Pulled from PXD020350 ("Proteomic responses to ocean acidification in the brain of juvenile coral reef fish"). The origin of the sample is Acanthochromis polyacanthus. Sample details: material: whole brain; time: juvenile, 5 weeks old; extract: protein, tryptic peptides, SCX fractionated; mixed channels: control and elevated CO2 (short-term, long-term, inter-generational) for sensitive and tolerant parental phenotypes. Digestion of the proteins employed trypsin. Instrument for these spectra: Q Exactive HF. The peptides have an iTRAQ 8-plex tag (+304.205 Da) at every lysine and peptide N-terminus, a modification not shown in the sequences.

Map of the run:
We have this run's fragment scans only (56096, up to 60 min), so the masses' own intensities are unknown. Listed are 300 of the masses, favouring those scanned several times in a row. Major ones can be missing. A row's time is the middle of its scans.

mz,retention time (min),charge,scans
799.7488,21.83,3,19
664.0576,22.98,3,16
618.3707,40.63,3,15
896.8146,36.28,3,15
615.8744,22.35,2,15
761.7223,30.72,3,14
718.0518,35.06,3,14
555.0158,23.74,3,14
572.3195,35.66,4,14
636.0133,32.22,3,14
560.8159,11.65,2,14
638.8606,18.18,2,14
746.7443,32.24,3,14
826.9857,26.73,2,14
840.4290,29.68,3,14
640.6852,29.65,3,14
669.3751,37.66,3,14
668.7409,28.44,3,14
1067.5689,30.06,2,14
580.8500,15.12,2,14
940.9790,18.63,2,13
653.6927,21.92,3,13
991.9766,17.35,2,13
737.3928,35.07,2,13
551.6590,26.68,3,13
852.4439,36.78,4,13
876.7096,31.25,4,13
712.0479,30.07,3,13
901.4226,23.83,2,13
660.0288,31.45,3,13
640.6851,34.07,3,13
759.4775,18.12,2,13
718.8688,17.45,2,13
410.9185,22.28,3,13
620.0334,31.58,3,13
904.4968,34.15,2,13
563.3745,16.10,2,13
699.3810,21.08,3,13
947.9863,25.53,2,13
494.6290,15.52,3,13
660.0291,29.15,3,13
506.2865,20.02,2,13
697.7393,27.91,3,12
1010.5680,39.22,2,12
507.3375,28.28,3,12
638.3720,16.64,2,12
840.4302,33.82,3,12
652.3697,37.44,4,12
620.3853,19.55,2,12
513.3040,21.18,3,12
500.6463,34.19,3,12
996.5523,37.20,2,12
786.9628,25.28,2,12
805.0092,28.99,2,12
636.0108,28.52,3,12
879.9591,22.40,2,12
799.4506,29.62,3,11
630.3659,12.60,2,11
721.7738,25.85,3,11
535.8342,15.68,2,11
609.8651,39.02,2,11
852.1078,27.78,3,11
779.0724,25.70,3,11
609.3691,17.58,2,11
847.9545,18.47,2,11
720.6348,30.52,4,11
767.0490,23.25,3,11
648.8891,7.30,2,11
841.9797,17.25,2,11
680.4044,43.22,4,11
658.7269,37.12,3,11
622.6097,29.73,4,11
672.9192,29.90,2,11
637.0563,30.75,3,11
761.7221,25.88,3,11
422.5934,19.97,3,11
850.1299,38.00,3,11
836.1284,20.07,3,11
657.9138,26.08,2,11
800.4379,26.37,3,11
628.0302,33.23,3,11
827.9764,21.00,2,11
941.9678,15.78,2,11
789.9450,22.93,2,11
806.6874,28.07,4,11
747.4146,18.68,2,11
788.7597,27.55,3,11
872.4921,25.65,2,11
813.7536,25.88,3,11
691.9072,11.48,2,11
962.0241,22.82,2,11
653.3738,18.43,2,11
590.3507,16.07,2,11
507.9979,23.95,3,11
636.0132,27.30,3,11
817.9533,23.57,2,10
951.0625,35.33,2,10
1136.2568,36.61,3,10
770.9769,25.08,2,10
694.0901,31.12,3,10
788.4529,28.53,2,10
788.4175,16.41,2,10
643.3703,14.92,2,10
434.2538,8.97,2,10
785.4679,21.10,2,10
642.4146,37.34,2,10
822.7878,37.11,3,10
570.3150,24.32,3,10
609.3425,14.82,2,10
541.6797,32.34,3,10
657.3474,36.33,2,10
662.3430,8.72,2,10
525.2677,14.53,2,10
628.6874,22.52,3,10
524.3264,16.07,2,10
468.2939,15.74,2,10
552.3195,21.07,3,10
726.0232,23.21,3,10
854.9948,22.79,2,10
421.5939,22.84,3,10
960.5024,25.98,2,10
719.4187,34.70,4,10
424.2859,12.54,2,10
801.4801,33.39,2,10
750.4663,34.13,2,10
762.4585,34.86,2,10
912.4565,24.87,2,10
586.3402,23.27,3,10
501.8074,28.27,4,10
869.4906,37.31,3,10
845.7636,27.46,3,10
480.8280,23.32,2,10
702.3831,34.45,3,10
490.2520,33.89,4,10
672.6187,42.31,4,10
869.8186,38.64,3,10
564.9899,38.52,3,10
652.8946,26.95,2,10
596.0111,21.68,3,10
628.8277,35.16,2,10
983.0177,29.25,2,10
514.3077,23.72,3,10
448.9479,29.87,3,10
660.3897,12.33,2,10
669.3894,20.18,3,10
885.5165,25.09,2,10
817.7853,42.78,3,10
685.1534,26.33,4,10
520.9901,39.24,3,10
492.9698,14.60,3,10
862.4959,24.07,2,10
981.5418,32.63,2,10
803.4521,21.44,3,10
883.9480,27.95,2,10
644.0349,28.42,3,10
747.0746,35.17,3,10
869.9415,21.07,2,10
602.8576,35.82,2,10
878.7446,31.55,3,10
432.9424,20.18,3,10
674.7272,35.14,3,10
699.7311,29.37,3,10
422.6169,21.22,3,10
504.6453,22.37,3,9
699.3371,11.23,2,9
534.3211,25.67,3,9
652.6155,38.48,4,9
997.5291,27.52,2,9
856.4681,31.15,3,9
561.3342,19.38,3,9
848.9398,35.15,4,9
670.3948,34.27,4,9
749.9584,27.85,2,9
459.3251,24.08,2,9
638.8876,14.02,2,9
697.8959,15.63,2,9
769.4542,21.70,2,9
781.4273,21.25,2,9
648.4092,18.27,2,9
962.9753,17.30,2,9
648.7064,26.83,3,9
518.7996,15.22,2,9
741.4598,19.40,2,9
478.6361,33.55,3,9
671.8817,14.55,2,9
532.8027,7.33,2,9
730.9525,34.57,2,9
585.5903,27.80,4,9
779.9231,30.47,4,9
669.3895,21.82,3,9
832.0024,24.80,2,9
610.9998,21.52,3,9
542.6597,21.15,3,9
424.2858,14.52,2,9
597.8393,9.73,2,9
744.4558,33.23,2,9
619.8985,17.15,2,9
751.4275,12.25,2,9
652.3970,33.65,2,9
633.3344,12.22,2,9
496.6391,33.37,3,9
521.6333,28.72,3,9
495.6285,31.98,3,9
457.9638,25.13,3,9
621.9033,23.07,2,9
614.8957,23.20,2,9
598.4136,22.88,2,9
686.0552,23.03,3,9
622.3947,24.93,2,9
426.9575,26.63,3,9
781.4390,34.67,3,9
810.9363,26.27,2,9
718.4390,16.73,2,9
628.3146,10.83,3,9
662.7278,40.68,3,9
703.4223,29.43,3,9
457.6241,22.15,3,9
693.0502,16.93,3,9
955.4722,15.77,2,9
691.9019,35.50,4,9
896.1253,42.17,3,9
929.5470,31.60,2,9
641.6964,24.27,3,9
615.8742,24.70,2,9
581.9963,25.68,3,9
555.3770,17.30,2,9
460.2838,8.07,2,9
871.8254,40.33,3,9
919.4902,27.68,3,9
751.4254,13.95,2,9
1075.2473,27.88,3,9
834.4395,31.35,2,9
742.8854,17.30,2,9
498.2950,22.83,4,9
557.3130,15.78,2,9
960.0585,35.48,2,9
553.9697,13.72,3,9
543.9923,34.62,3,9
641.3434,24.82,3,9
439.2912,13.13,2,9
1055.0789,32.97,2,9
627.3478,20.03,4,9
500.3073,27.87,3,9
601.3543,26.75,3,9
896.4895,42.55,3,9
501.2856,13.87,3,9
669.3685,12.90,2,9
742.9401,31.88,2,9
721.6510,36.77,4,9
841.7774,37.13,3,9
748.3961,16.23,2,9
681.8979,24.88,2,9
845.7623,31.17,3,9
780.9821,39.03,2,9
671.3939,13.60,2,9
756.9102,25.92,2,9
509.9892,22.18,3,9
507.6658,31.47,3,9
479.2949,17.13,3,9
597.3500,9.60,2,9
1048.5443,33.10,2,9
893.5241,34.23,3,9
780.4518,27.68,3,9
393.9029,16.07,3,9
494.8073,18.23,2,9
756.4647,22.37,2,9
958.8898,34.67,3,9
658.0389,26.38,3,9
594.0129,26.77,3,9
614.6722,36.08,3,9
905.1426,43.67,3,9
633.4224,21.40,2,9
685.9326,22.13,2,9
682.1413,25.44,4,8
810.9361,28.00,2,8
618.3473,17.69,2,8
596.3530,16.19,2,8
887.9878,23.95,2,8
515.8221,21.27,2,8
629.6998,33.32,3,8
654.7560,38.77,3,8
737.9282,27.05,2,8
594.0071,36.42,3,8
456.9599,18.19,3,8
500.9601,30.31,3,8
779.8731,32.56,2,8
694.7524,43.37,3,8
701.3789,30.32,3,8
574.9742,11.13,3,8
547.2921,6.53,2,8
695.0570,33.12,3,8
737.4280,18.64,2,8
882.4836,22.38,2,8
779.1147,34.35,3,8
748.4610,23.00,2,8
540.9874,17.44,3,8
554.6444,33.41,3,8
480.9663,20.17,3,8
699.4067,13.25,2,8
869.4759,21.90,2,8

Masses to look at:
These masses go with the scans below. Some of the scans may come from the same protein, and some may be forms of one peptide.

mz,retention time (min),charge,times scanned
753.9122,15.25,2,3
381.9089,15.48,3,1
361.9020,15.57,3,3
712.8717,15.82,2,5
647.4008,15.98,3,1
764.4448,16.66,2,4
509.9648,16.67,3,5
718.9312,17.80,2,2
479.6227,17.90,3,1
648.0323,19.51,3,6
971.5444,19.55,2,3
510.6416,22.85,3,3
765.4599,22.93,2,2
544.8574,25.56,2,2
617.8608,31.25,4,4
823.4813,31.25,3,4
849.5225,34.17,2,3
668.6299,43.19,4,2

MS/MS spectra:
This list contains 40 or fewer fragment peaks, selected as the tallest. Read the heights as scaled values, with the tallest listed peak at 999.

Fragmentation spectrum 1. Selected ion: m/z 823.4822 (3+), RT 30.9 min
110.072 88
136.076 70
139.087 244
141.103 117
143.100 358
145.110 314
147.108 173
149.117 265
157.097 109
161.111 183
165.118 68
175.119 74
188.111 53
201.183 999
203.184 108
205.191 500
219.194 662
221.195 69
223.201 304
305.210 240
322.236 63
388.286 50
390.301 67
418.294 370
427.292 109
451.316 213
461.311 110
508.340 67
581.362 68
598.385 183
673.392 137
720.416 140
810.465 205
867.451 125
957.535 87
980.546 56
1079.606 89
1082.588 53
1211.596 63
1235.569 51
Matched peaks: 418.294: b1 | 305.210: whole tag | 451.316: y1 | 810.465: y4 | 598.385: y2 | 867.451: b6 | 1079.606: b8 | 957.535: y5 | 136.076: imm Y | 581.362: b2 | 390.301: a1 | 980.546: b7
Candidate: LYGGGDLVKFPDFK (confidence 99%)

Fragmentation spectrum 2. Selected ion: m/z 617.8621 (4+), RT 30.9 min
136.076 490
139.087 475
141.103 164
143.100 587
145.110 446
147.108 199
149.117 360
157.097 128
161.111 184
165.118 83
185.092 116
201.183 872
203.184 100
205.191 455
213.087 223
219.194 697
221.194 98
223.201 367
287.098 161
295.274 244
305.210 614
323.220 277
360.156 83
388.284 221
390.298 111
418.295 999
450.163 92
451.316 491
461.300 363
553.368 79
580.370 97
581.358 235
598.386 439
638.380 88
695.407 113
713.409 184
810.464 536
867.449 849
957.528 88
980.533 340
Same neutral mass as scan 1, at another charge and at about the same time. Recurring here: that scan's b1, b2, b6, b7, y1, y2, y4 and y5.
Matched peaks: 418.295: b1 | 867.449: b6 | 305.210: whole tag | 810.464: y4 | 451.316: y1 | 136.076: imm Y | 598.386: y2 | 980.533: b7 | 581.358: b2 | 713.409: y3 | 287.098: internal-GGGD | 695.407: b4 | 390.298: a1 | 580.370: y2-H2O | 638.380: b3 | 957.528: y5 | 360.156: internal-FPD | 553.368: a2
Candidate: LYGGGDLVKFPDFK (confidence 99%)

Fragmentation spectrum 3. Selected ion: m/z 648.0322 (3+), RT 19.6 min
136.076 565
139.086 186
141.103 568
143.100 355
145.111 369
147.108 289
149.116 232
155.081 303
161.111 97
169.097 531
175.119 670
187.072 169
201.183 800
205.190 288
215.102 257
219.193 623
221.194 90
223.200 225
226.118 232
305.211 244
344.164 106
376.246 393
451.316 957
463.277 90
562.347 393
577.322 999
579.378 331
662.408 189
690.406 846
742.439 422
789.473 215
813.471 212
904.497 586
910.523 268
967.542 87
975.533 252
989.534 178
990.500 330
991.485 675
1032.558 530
Matched peaks: 577.322: b4 | 451.316: y1 | 690.406: b5 | 904.497: b7 | 141.103: internal-PA-CO | 136.076: imm Y | 169.097: internal-PA | 1032.558: b9 | 742.439: y3 | 562.347: y2-NH3 | 376.246: b1 | 579.378: y2 | 155.081: internal-GP | 910.523: y5 | 215.102: internal-VD | 975.533: b8 | 305.211: whole tag | 226.118: internal-AGP | 789.473: b6 | 813.471: y4 | 662.408: a5 | 187.072: internal-DA | 463.277: b2 | 967.542: y6
Candidate: ASGGIVDAGPAYQK (confidence 99%)

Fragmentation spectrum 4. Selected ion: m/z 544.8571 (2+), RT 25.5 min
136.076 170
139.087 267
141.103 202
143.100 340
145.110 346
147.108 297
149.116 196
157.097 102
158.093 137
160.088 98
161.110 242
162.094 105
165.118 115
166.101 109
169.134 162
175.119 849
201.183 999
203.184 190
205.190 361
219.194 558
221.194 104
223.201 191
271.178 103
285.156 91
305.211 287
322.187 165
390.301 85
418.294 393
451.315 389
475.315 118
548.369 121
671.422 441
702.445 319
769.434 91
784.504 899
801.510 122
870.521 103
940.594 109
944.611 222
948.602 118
Matched peaks: 175.119: y1 | 671.422: y6 | 418.294: b1 | 702.445: b4 | 305.211: whole tag | 158.093: y1-NH3 | 801.510: b5 | 475.315: b2 | 271.178: y2-NH3 | 285.156: internal-GLN | 390.301: a1
Candidate: LGLNVLR (confidence 95%)

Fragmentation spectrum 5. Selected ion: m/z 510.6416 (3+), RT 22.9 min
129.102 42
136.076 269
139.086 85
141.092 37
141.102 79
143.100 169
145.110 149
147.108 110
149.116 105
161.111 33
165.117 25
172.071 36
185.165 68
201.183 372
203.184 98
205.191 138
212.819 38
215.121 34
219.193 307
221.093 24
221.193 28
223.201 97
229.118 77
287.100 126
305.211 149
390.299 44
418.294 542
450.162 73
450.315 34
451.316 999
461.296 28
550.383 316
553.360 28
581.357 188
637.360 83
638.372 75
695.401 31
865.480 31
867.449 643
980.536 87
Relative to scan 2, the neutral mass is about 938.52 Da lighter. The peaks in common include that scan's b1, b2, b3, b4, b6, b7 and y1.
Matched peaks: 451.316: y1 | 867.449: b6 | 418.294: b1 | 550.383: y2 | 136.076: imm Y | 581.357: b2 | 305.211: whole tag | 287.100: internal-GGGD | 980.536: b7 | 229.118: internal-DL | 638.372: b3 | 390.299: a1 | 172.071: internal-GGG | 695.401: b4 | 553.360: a2 | 221.093: internal-YG
Candidate: LYGGGDLVK (confidence 99%)

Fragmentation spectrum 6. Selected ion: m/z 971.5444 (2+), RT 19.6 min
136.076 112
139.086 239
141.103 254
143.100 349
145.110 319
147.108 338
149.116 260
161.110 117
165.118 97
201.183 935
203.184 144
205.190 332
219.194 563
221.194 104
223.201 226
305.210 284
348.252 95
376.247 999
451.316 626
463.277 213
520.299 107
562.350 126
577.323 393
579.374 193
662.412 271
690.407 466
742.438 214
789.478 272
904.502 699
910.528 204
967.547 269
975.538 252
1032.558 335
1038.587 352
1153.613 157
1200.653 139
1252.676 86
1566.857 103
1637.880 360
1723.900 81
Same neutral mass as scan 3, at another charge and at about the same time. Recurring here: that scan's b7, b8, b9, y1, y2, y3, y5 and y6.
Matched peaks: 376.247: b1 | 904.502: b7 | 451.316: y1 | 690.407: b5 | 577.323: b4 | 1038.587: y7 | 1032.558: b9 | 305.210: whole tag | 789.478: b6 | 662.412: a5 | 967.547: y6 | 975.538: b8 | 742.438: y3 | 463.277: b2 | 910.528: y5 | 579.374: y2 | 1153.613: y8 | 1200.653: b11 | 562.350: y2-NH3 | 136.076: imm Y | 520.299: b3 | 348.252: a1 | 1252.676: y9
Candidate: ASGGIVDAGPAYQK (confidence 99%)

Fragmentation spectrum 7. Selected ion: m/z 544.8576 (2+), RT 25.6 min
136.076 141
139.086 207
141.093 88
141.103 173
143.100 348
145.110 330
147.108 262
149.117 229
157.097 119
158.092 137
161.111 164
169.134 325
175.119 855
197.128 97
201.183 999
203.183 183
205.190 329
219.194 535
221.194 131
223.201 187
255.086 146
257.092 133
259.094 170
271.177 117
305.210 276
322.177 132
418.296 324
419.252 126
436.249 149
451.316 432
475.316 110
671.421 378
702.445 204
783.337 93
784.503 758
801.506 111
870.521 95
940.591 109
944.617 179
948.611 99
The same precursor as scan 4 and at about the same time. The peaks in common include that scan's b1, b2, b4, b5, y1 and y6.
Matched peaks: 175.119: y1 | 671.421: y6 | 418.296: b1 | 305.210: whole tag | 702.445: b4 | 158.092: y1-NH3 | 271.177: y2-NH3 | 801.506: b5 | 475.316: b2
Candidate: LGLNVLR (confidence 95%)

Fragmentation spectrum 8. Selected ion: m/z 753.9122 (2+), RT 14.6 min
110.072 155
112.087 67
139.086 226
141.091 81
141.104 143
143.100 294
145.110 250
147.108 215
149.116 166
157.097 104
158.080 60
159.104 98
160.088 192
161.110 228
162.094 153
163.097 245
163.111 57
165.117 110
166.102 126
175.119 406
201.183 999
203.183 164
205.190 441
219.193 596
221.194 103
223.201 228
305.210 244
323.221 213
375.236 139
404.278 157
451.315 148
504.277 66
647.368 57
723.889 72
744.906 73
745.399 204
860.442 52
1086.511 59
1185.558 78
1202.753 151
Matched peaks: 175.119: y1 | 305.210: whole tag | 745.399: parent-NH3^2+ | 404.278: b1 | 375.236: y3 | 744.906: parent-H2O^2+ | 112.087: imm R-NH3 | 504.277: y4 | 1086.511: y9-NH3 | 647.368: b3
Candidate: VNEAREELSR (confidence 99%)

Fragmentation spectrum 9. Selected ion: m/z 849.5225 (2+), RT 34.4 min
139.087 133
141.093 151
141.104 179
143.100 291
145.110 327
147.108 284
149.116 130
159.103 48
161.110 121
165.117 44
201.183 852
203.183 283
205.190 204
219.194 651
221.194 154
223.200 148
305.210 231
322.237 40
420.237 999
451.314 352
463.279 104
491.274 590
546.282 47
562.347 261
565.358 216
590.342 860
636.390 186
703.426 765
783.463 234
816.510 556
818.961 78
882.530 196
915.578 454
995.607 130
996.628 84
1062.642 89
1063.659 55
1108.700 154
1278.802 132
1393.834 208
Matched peaks: 420.237: b1 | 590.342: b3 | 703.426: b4 | 491.274: b2 | 816.510: b5 | 915.578: b6 | 451.314: y1 | 562.347: a3 | 783.463: y4 | 305.210: whole tag | 565.358: y2 | 882.530: y5 | 636.390: y3 | 1108.700: y7 | 1278.802: y9 | 995.607: y6 | 463.279: a2 | 1062.642: b7
Candidate: DAVLLVFANK (confidence 99%)

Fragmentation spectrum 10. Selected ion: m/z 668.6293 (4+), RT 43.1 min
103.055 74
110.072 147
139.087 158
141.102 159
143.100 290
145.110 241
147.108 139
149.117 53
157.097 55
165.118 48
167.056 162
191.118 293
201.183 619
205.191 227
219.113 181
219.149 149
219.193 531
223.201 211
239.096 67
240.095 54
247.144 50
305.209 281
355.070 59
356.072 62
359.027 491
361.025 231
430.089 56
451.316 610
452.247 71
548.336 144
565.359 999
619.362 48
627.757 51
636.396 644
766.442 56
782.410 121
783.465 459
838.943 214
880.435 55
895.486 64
Against scan 9, the neutral mass is about 973.46 Da heavier. Shared peaks include that scan's y1, y2, y3 and y4.
Matched peaks: 565.359: y2 | 636.396: y3 | 451.316: y1 | 783.465: y4 | 191.118: internal-FA-CO | 305.209: whole tag | 838.943: b12^2+ | 219.113: internal-FA | 219.149: internal-VF-CO | 548.336: y2-NH3 | 452.247: b1 | 895.486: b13^2+ | 766.442: y4-NH3 | 880.435: b5 | 247.144: internal-VF
Candidate: M[+15.9949]LAEDELRDAVLLVFANK (confidence 99%)

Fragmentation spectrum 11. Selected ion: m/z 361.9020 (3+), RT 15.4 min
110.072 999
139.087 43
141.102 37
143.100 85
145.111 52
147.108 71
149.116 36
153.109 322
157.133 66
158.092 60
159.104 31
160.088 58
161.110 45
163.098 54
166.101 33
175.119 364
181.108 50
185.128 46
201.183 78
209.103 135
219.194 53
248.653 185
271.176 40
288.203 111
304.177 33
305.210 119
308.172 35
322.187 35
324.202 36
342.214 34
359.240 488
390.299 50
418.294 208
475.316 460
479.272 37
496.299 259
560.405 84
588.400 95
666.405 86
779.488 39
Matched peaks: 110.072: imm H | 359.240: y3 | 475.316: b2 | 175.119: y1 | 496.299: y4 | 418.294: b1 | 248.653: y4^2+ | 209.103: internal-HA | 305.210: whole tag | 288.203: y2 | 588.400: b3 | 666.405: y6 | 560.405: a3 | 157.133: internal-AL-CO | 158.092: y1-NH3 | 181.108: internal-HA-CO | 390.299: a1 | 185.128: internal-AL | 271.176: y2-NH3 | 479.272: y4-NH3 | 308.172: internal-GLH | 322.187: internal-LHA | 342.214: y3-NH3
Candidate: LGLHALR (confidence 99%)

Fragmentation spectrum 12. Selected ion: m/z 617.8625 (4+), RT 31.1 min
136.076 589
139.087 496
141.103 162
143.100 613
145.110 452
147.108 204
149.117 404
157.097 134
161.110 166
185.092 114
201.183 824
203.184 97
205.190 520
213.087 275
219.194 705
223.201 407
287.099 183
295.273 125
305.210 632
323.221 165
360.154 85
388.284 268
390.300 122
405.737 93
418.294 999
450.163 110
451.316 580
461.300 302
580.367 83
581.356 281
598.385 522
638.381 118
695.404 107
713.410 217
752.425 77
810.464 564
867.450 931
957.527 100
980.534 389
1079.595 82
Same precursor as scan 2 and at about the same time. Shared peaks include that scan's b4, b6, b7, y1, y2, y3, y4 and y5.
Matched peaks: 418.294: b1 | 867.450: b6 | 305.210: whole tag | 136.076: imm Y | 451.316: y1 | 810.464: y4 | 598.385: y2 | 980.534: b7 | 581.356: b2 | 213.087: internal-PD | 713.410: y3 | 287.099: internal-GGGD | 390.300: a1 | 638.381: b3 | 185.092: internal-PD-CO | 695.404: b4 | 957.527: y5 | 405.737: y4^2+ | 360.154: internal-FPD | 1079.595: b8 | 752.425: b5
Candidate: LYGGGDLVKFPDFK (confidence 99%)

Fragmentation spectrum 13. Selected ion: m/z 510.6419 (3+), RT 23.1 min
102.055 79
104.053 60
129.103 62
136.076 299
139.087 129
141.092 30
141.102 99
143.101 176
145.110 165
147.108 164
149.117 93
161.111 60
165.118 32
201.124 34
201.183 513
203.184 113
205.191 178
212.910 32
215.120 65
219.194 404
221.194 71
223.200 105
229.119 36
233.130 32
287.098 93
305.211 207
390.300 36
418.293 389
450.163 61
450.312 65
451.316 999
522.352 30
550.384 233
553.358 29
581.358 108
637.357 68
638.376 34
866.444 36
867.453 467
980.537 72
Same precursor as scan 5 and at about the same time. The peaks in common include scan 5's b1, b2, b3, b6, b7, y1 and y2.
Matched peaks: 451.316: y1 | 867.453: b6 | 418.293: b1 | 136.076: imm Y | 550.384: y2 | 305.211: whole tag | 581.358: b2 | 287.098: internal-GGGD | 980.537: b7 | 390.300: a1 | 229.119: internal-DL | 638.376: b3 | 201.124: internal-DL-CO | 553.358: a2
Candidate: LYGGGDLVK (confidence 99%)

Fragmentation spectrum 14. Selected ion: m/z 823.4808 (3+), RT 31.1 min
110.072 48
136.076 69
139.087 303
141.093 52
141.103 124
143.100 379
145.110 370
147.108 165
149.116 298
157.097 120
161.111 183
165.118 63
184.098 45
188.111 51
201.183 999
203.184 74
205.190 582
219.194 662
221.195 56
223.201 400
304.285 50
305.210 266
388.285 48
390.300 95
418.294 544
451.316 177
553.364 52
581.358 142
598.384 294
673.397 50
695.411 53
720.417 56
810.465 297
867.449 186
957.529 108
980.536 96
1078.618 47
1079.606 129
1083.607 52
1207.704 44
The same neutral mass as scan 12, in a different charge state and at about the same time. Shared peaks include that scan's b2, b6, b7, b8, y1, y2, y4 and y5.
Matched peaks: 418.294: b1 | 810.465: y4 | 598.384: y2 | 305.210: whole tag | 867.449: b6 | 451.316: y1 | 581.358: b2 | 1079.606: b8 | 957.529: y5 | 980.536: b7 | 390.300: a1 | 136.076: imm Y | 553.364: a2
Candidate: LYGGGDLVKFPDFK (confidence 99%)

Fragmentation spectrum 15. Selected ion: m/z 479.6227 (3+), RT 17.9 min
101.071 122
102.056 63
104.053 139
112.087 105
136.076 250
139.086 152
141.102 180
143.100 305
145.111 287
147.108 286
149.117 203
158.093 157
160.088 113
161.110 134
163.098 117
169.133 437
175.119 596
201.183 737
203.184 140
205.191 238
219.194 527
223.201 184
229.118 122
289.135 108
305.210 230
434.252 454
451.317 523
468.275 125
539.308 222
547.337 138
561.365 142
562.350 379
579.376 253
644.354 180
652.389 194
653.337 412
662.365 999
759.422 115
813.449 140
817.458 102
Matched peaks: 662.365: b3 | 451.317: y1 | 434.252: b1 | 562.350: y2-NH3 | 579.376: y2 | 305.210: whole tag | 644.354: b3-H2O | 561.365: y2-H2O | 547.337: b2 | 101.071: imm Q | 759.422: b4 | 102.056: imm E
Candidate: ELDPVQK (confidence 99%)

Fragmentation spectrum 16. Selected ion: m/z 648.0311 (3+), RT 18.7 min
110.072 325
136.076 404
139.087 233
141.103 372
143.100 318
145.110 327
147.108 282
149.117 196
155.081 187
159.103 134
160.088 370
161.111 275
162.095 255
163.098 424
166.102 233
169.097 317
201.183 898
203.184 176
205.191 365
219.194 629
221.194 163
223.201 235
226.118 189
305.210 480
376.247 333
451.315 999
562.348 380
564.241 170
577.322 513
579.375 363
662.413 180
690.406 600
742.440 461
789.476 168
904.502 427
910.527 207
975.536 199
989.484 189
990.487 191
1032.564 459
The same neutral mass as scan 6, in a different charge state. Recurring here: scan 6's b6, b7, b8, b9, y1, y2, y3 and y5.
Matched peaks: 451.315: y1 | 690.406: b5 | 577.322: b4 | 305.210: whole tag | 742.440: y3 | 1032.564: b9 | 904.502: b7 | 136.076: imm Y | 562.348: y2-NH3 | 141.103: internal-PA-CO | 579.375: y2 | 376.247: b1 | 169.097: internal-PA | 910.527: y5 | 975.536: b8 | 226.118: internal-AGP | 155.081: internal-GP | 662.413: a5 | 789.476: b6
Candidate: ASGGIVDAGPAYQK (confidence 99%)

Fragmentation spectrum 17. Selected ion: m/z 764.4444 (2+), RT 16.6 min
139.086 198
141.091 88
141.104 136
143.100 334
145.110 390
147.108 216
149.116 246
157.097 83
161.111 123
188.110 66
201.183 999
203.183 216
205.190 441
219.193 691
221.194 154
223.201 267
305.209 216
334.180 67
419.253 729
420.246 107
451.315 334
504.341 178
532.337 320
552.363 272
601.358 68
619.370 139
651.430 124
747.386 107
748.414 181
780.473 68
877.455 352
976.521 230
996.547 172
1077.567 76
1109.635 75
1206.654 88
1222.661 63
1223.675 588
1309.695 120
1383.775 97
Matched peaks: 419.253: b1 | 877.455: b5 | 451.315: y1 | 532.337: b2 | 552.363: y2 | 976.521: b6 | 305.209: whole tag | 748.414: b4 | 504.341: a2 | 996.547: y6 | 619.370: b3 | 651.430: y3 | 1077.567: b7 | 1109.635: y7 | 780.473: y4 | 601.358: b3-H2O
Candidate: NLSEEVTK (confidence 99%)

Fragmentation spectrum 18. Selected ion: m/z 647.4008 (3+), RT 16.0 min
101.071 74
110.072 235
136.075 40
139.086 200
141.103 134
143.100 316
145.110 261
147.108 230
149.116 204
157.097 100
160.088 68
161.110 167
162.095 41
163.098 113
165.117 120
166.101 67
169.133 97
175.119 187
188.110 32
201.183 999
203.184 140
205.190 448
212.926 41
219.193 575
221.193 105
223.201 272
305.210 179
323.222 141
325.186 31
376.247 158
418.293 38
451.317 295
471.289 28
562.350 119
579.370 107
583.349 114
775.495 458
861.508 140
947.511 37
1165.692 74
Compared with scan 15, this peptide measures about 503.33 Da heavier. Recurring here: that scan's y1 and y2. Moved by the same mass: that scan's b3 to 1165.692 (b5 here).
Matched peaks: 775.495: y4 | 451.317: y1 | 305.210: whole tag | 376.247: b1 | 562.350: y2-NH3 | 583.349: b5^2+ | 579.370: y2 | 101.071: imm Q | 1165.692: b5
Candidate: AKELDPVQK (confidence 99%)

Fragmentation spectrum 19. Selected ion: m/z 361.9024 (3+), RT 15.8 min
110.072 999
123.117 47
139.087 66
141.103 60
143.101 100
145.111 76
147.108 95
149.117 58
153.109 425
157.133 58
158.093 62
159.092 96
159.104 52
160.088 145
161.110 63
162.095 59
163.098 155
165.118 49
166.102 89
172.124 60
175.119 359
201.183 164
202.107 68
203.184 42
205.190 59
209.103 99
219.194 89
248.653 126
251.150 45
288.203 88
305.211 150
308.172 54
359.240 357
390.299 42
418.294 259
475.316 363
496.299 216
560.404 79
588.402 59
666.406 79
The same precursor as scan 11 and at about the same time. Recurring here: that scan's b2, b3, y1, y2, y3, y4, y4^2+ and y6.
Matched peaks: 110.072: imm H | 475.316: b2 | 175.119: y1 | 359.240: y3 | 418.294: b1 | 496.299: y4 | 305.211: whole tag | 248.653: y4^2+ | 209.103: internal-HA | 288.203: y2 | 560.404: a3 | 666.406: y6 | 158.093: y1-NH3 | 588.402: b3 | 308.172: internal-GLH | 251.150: internal-LH | 390.299: a1
Candidate: LGLHALR (confidence 99%)

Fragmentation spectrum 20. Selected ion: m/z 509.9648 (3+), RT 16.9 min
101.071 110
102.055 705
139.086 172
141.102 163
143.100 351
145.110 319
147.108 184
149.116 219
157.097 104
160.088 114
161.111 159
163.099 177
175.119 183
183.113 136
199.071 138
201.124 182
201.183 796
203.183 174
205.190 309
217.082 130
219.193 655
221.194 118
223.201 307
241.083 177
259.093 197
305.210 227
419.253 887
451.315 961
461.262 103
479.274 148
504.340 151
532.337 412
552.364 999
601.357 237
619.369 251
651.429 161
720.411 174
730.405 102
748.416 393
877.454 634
Same neutral mass as scan 17, in a different charge state and at about the same time. Shared peaks include scan 17's b1, b2, b3, b4, b5, y1, y2 and y3.
Matched peaks: 552.364: y2 | 451.315: y1 | 419.253: b1 | 102.055: imm E | 877.454: b5 | 532.337: b2 | 748.416: b4 | 619.369: b3 | 601.357: b3-H2O | 305.210: whole tag | 259.093: internal-EE | 201.124: internal-LS | 241.083: internal-EE-H2O | 720.411: a4 | 651.429: y3 | 504.340: a2 | 199.071: internal-SE-H2O | 183.113: internal-LS-H2O | 217.082: internal-SE | 730.405: b4-H2O
Candidate: NLSEEVTK (confidence 99%)

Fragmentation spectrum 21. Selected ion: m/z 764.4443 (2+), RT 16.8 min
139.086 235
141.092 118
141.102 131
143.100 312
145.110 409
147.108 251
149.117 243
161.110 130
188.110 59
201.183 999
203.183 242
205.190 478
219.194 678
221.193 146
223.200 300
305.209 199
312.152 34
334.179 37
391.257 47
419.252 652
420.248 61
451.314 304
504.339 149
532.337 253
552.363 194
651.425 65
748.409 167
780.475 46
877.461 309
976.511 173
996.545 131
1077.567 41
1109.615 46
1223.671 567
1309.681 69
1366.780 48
The same precursor as scan 17 and at about the same time. Shared peaks include that scan's b6, b7, y1, y2, y3, y4, y6 and y7.
Matched peaks: 419.252: b1 | 877.461: b5 | 451.314: y1 | 532.337: b2 | 305.209: whole tag | 552.363: y2 | 976.511: b6 | 748.409: b4 | 504.339: a2 | 996.545: y6 | 651.425: y3 | 391.257: a1 | 1109.615: y7 | 780.475: y4 | 1077.567: b7
Candidate: NLSEEVTK (confidence 99%)

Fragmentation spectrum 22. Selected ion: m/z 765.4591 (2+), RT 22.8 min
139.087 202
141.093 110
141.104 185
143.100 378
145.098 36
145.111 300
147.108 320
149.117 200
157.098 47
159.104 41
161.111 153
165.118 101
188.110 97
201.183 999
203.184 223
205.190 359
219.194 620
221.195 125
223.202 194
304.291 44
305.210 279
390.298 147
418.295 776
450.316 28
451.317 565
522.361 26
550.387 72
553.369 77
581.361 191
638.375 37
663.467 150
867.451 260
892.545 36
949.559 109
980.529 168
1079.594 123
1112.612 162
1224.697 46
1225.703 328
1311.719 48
The same neutral mass as scan 13, at another charge and at about the same time. Shared peaks include that scan's b1, b2, b3, b6, b7, y1 and y2.
Matched peaks: 418.295: b1 | 451.317: y1 | 305.210: whole tag | 867.451: b6 | 581.361: b2 | 980.529: b7 | 1112.612: y8 | 663.467: y3 | 390.298: a1 | 1079.594: b8 | 949.559: y7 | 553.369: a2 | 550.387: y2 | 638.375: b3 | 892.545: y6
Candidate: LYGGGDLVK (confidence 99%)

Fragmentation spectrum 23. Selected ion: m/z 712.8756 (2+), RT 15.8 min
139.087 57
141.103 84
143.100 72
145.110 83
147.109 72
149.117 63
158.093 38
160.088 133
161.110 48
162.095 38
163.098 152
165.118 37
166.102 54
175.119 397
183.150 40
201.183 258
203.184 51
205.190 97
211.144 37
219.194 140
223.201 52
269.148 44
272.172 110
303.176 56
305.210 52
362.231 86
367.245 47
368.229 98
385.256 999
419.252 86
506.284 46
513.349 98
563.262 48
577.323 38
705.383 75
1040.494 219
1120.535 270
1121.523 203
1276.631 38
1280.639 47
Matched peaks: 385.256: y3 | 175.119: y1 | 1120.535: b9-NH3 | 1040.494: b8 | 368.229: y3-NH3 | 419.252: b2 | 362.231: b1 | 705.383: b5 | 305.210: whole tag | 367.245: y3-H2O | 506.284: b3 | 183.150: internal-PL-CO | 158.093: y1-NH3 | 577.323: b4 | 211.144: internal-PL
Candidate: GGSAQYGDPLR (confidence 99%)

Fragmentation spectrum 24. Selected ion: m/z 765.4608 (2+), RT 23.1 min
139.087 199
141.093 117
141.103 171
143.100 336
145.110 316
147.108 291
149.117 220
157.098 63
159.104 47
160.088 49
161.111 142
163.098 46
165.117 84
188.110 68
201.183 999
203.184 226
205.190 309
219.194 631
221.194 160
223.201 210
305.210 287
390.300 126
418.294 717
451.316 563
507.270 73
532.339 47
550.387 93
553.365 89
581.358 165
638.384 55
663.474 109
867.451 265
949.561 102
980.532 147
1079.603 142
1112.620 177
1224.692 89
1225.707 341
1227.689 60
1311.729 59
The same neutral mass as scan 13, at another charge and at about the same time. Shared peaks include that scan's b1, b2, b3, b6, b7, y1 and y2.
Matched peaks: 418.294: b1 | 451.316: y1 | 305.210: whole tag | 867.451: b6 | 1112.620: y8 | 581.358: b2 | 980.532: b7 | 1079.603: b8 | 390.300: a1 | 663.474: y3 | 949.561: y7 | 550.387: y2 | 553.365: a2 | 638.384: b3
Candidate: LYGGGDLVK (confidence 99%)

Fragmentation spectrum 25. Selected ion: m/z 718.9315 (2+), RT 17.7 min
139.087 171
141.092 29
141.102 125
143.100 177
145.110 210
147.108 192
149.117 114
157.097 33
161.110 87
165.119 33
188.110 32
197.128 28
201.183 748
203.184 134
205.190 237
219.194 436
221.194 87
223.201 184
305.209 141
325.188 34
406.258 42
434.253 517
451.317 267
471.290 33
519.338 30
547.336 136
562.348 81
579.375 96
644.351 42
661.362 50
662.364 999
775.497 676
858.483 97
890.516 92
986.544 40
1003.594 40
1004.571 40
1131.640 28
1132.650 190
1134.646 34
Same neutral mass as scan 15, in a different charge state and at about the same time. Recurring here: scan 15's b1, b2, b3, y1 and y2.
Matched peaks: 662.364: b3 | 775.497: y4 | 434.253: b1 | 451.317: y1 | 305.209: whole tag | 547.336: b2 | 858.483: b5 | 579.375: y2 | 890.516: y5 | 562.348: y2-NH3 | 406.258: a1 | 644.351: b3-H2O | 986.544: b6 | 325.188: internal-PVQ | 519.338: a2 | 197.128: internal-PV
Candidate: ELDPVQK (confidence 99%)

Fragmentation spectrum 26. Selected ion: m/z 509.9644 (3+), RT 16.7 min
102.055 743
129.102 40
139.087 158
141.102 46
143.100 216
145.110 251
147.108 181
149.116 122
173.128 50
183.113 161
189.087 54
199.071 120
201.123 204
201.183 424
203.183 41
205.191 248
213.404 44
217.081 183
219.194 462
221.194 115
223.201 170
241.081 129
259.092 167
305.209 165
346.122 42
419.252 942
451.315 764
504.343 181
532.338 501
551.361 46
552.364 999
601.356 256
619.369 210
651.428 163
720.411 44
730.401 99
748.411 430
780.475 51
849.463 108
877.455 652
The same precursor as scan 20 and at about the same time. Recurring here: that scan's b1, b2, b3, b4, b5, y1, y2 and y3.
Matched peaks: 552.364: y2 | 419.252: b1 | 451.315: y1 | 102.055: imm E | 877.455: b5 | 532.338: b2 | 748.411: b4 | 601.356: b3-H2O | 619.369: b3 | 201.123: internal-LS | 217.081: internal-SE | 504.343: a2 | 259.092: internal-EE | 305.209: whole tag | 651.428: y3 | 183.113: internal-LS-H2O | 241.081: internal-EE-H2O | 199.071: internal-SE-H2O | 849.463: a5 | 730.401: b4-H2O | 189.087: internal-SE-CO | 780.475: y4 | 173.128: internal-LS-CO | 720.411: a4 | 346.122: internal-SEE
Candidate: NLSEEVTK (confidence 99%)

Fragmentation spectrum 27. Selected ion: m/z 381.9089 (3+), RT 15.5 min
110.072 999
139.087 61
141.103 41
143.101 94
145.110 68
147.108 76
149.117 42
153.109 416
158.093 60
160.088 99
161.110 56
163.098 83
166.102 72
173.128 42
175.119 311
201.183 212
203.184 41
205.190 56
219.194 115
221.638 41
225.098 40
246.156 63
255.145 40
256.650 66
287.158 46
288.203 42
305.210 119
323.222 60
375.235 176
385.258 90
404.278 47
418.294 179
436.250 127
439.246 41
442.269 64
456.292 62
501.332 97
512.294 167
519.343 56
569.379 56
Matched peaks: 110.072: imm H | 175.119: y1 | 418.294: b1 | 375.235: y3 | 512.294: y4 | 305.210: whole tag | 501.332: b2-H2O | 256.650: y4^2+ | 158.093: y1-NH3 | 519.343: b2 | 288.203: y2 | 225.098: internal-HS
Candidate: LTLHSLR (confidence 99%)

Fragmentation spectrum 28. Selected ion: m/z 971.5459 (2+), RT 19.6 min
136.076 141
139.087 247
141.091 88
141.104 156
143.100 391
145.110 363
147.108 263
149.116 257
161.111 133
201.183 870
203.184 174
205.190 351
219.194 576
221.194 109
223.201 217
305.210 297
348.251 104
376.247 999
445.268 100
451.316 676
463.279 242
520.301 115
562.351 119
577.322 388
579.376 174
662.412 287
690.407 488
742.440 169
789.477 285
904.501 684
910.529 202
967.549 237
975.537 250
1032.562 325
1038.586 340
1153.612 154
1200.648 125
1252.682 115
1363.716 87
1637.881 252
Same neutral mass as scan 3, at another charge and at about the same time. Shared peaks include scan 3's b7, b8, b9, y1, y2, y3, y5 and y6.
Matched peaks: 376.247: b1 | 904.501: b7 | 451.316: y1 | 690.407: b5 | 577.322: b4 | 1038.586: y7 | 1032.562: b9 | 305.210: whole tag | 662.412: a5 | 789.477: b6 | 975.537: b8 | 463.279: b2 | 967.549: y6 | 910.529: y5 | 579.376: y2 | 742.440: y3 | 1153.612: y8 | 136.076: imm Y | 1200.648: b11 | 562.351: y2-NH3 | 1252.682: y9 | 520.301: b3 | 348.251: a1 | 445.268: b2-H2O | 1363.716: b12
Candidate: ASGGIVDAGPAYQK (confidence 99%)

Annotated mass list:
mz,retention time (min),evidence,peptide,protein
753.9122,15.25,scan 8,VNEAREELSR,a variant or close relative of ARF3
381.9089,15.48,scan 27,LTLHSLR,a variant or close relative of ARF3
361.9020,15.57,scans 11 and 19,LGLHALR,a variant or close relative of ARF3
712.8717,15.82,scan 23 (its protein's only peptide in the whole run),GGSAQYGDPLR,Transporter (A0A3Q1GRJ0) (rests on one peptide)
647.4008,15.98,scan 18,AKELDPVQK,"ATP synthase-coupling factor 6, mitochondrial (A0A3Q1G577)"
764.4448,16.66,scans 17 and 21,NLSEEVTK,"ATP synthase-coupling factor 6, mitochondrial (A0A3Q1G577)"
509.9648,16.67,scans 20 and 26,NLSEEVTK,"ATP synthase-coupling factor 6, mitochondrial (A0A3Q1G577)"
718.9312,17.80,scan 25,ELDPVQK,"ATP synthase-coupling factor 6, mitochondrial (A0A3Q1G577)"
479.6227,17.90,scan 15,ELDPVQK,"ATP synthase-coupling factor 6, mitochondrial (A0A3Q1G577)"
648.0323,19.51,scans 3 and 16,ASGGIVDAGPAYQK,"ATP synthase-coupling factor 6, mitochondrial (A0A3Q1G577)"
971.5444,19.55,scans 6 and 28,ASGGIVDAGPAYQK,"ATP synthase-coupling factor 6, mitochondrial (A0A3Q1G577)"
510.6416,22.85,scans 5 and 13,LYGGGDLVK,"ATP synthase-coupling factor 6, mitochondrial (A0A3Q1G577)"
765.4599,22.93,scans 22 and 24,LYGGGDLVK,"ATP synthase-coupling factor 6, mitochondrial (A0A3Q1G577)"
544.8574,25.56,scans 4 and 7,LGLNVLR,a variant or close relative of ARF3
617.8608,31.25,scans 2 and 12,LYGGGDLVKFPDFK,"ATP synthase-coupling factor 6, mitochondrial (A0A3Q1G577)"
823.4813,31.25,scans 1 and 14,LYGGGDLVKFPDFK,"ATP synthase-coupling factor 6, mitochondrial (A0A3Q1G577)"
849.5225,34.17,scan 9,DAVLLVFANK,ARF3
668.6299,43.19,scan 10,M[+15.9949]LAEDELRDAVLLVFANK,ARF3

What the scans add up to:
- Scans 1, 2, 3, 5, 6, 12, 13, 14, 15, 16, 17, 18, 20, 21, 22, 24, 25, 26 and 28: 6 peptides of ATP synthase-coupling factor 6, mitochondrial (A0A3Q1G577). These scans cover residues 35-43, 58-79 and 83-96 of its 107 residues.
- Scans 4, 7, 8, 9, 10, 11, 19 and 27: 6 peptides of ADP-ribosylation factor (ARF3, A0A3Q1G2X9) or of its close relatives.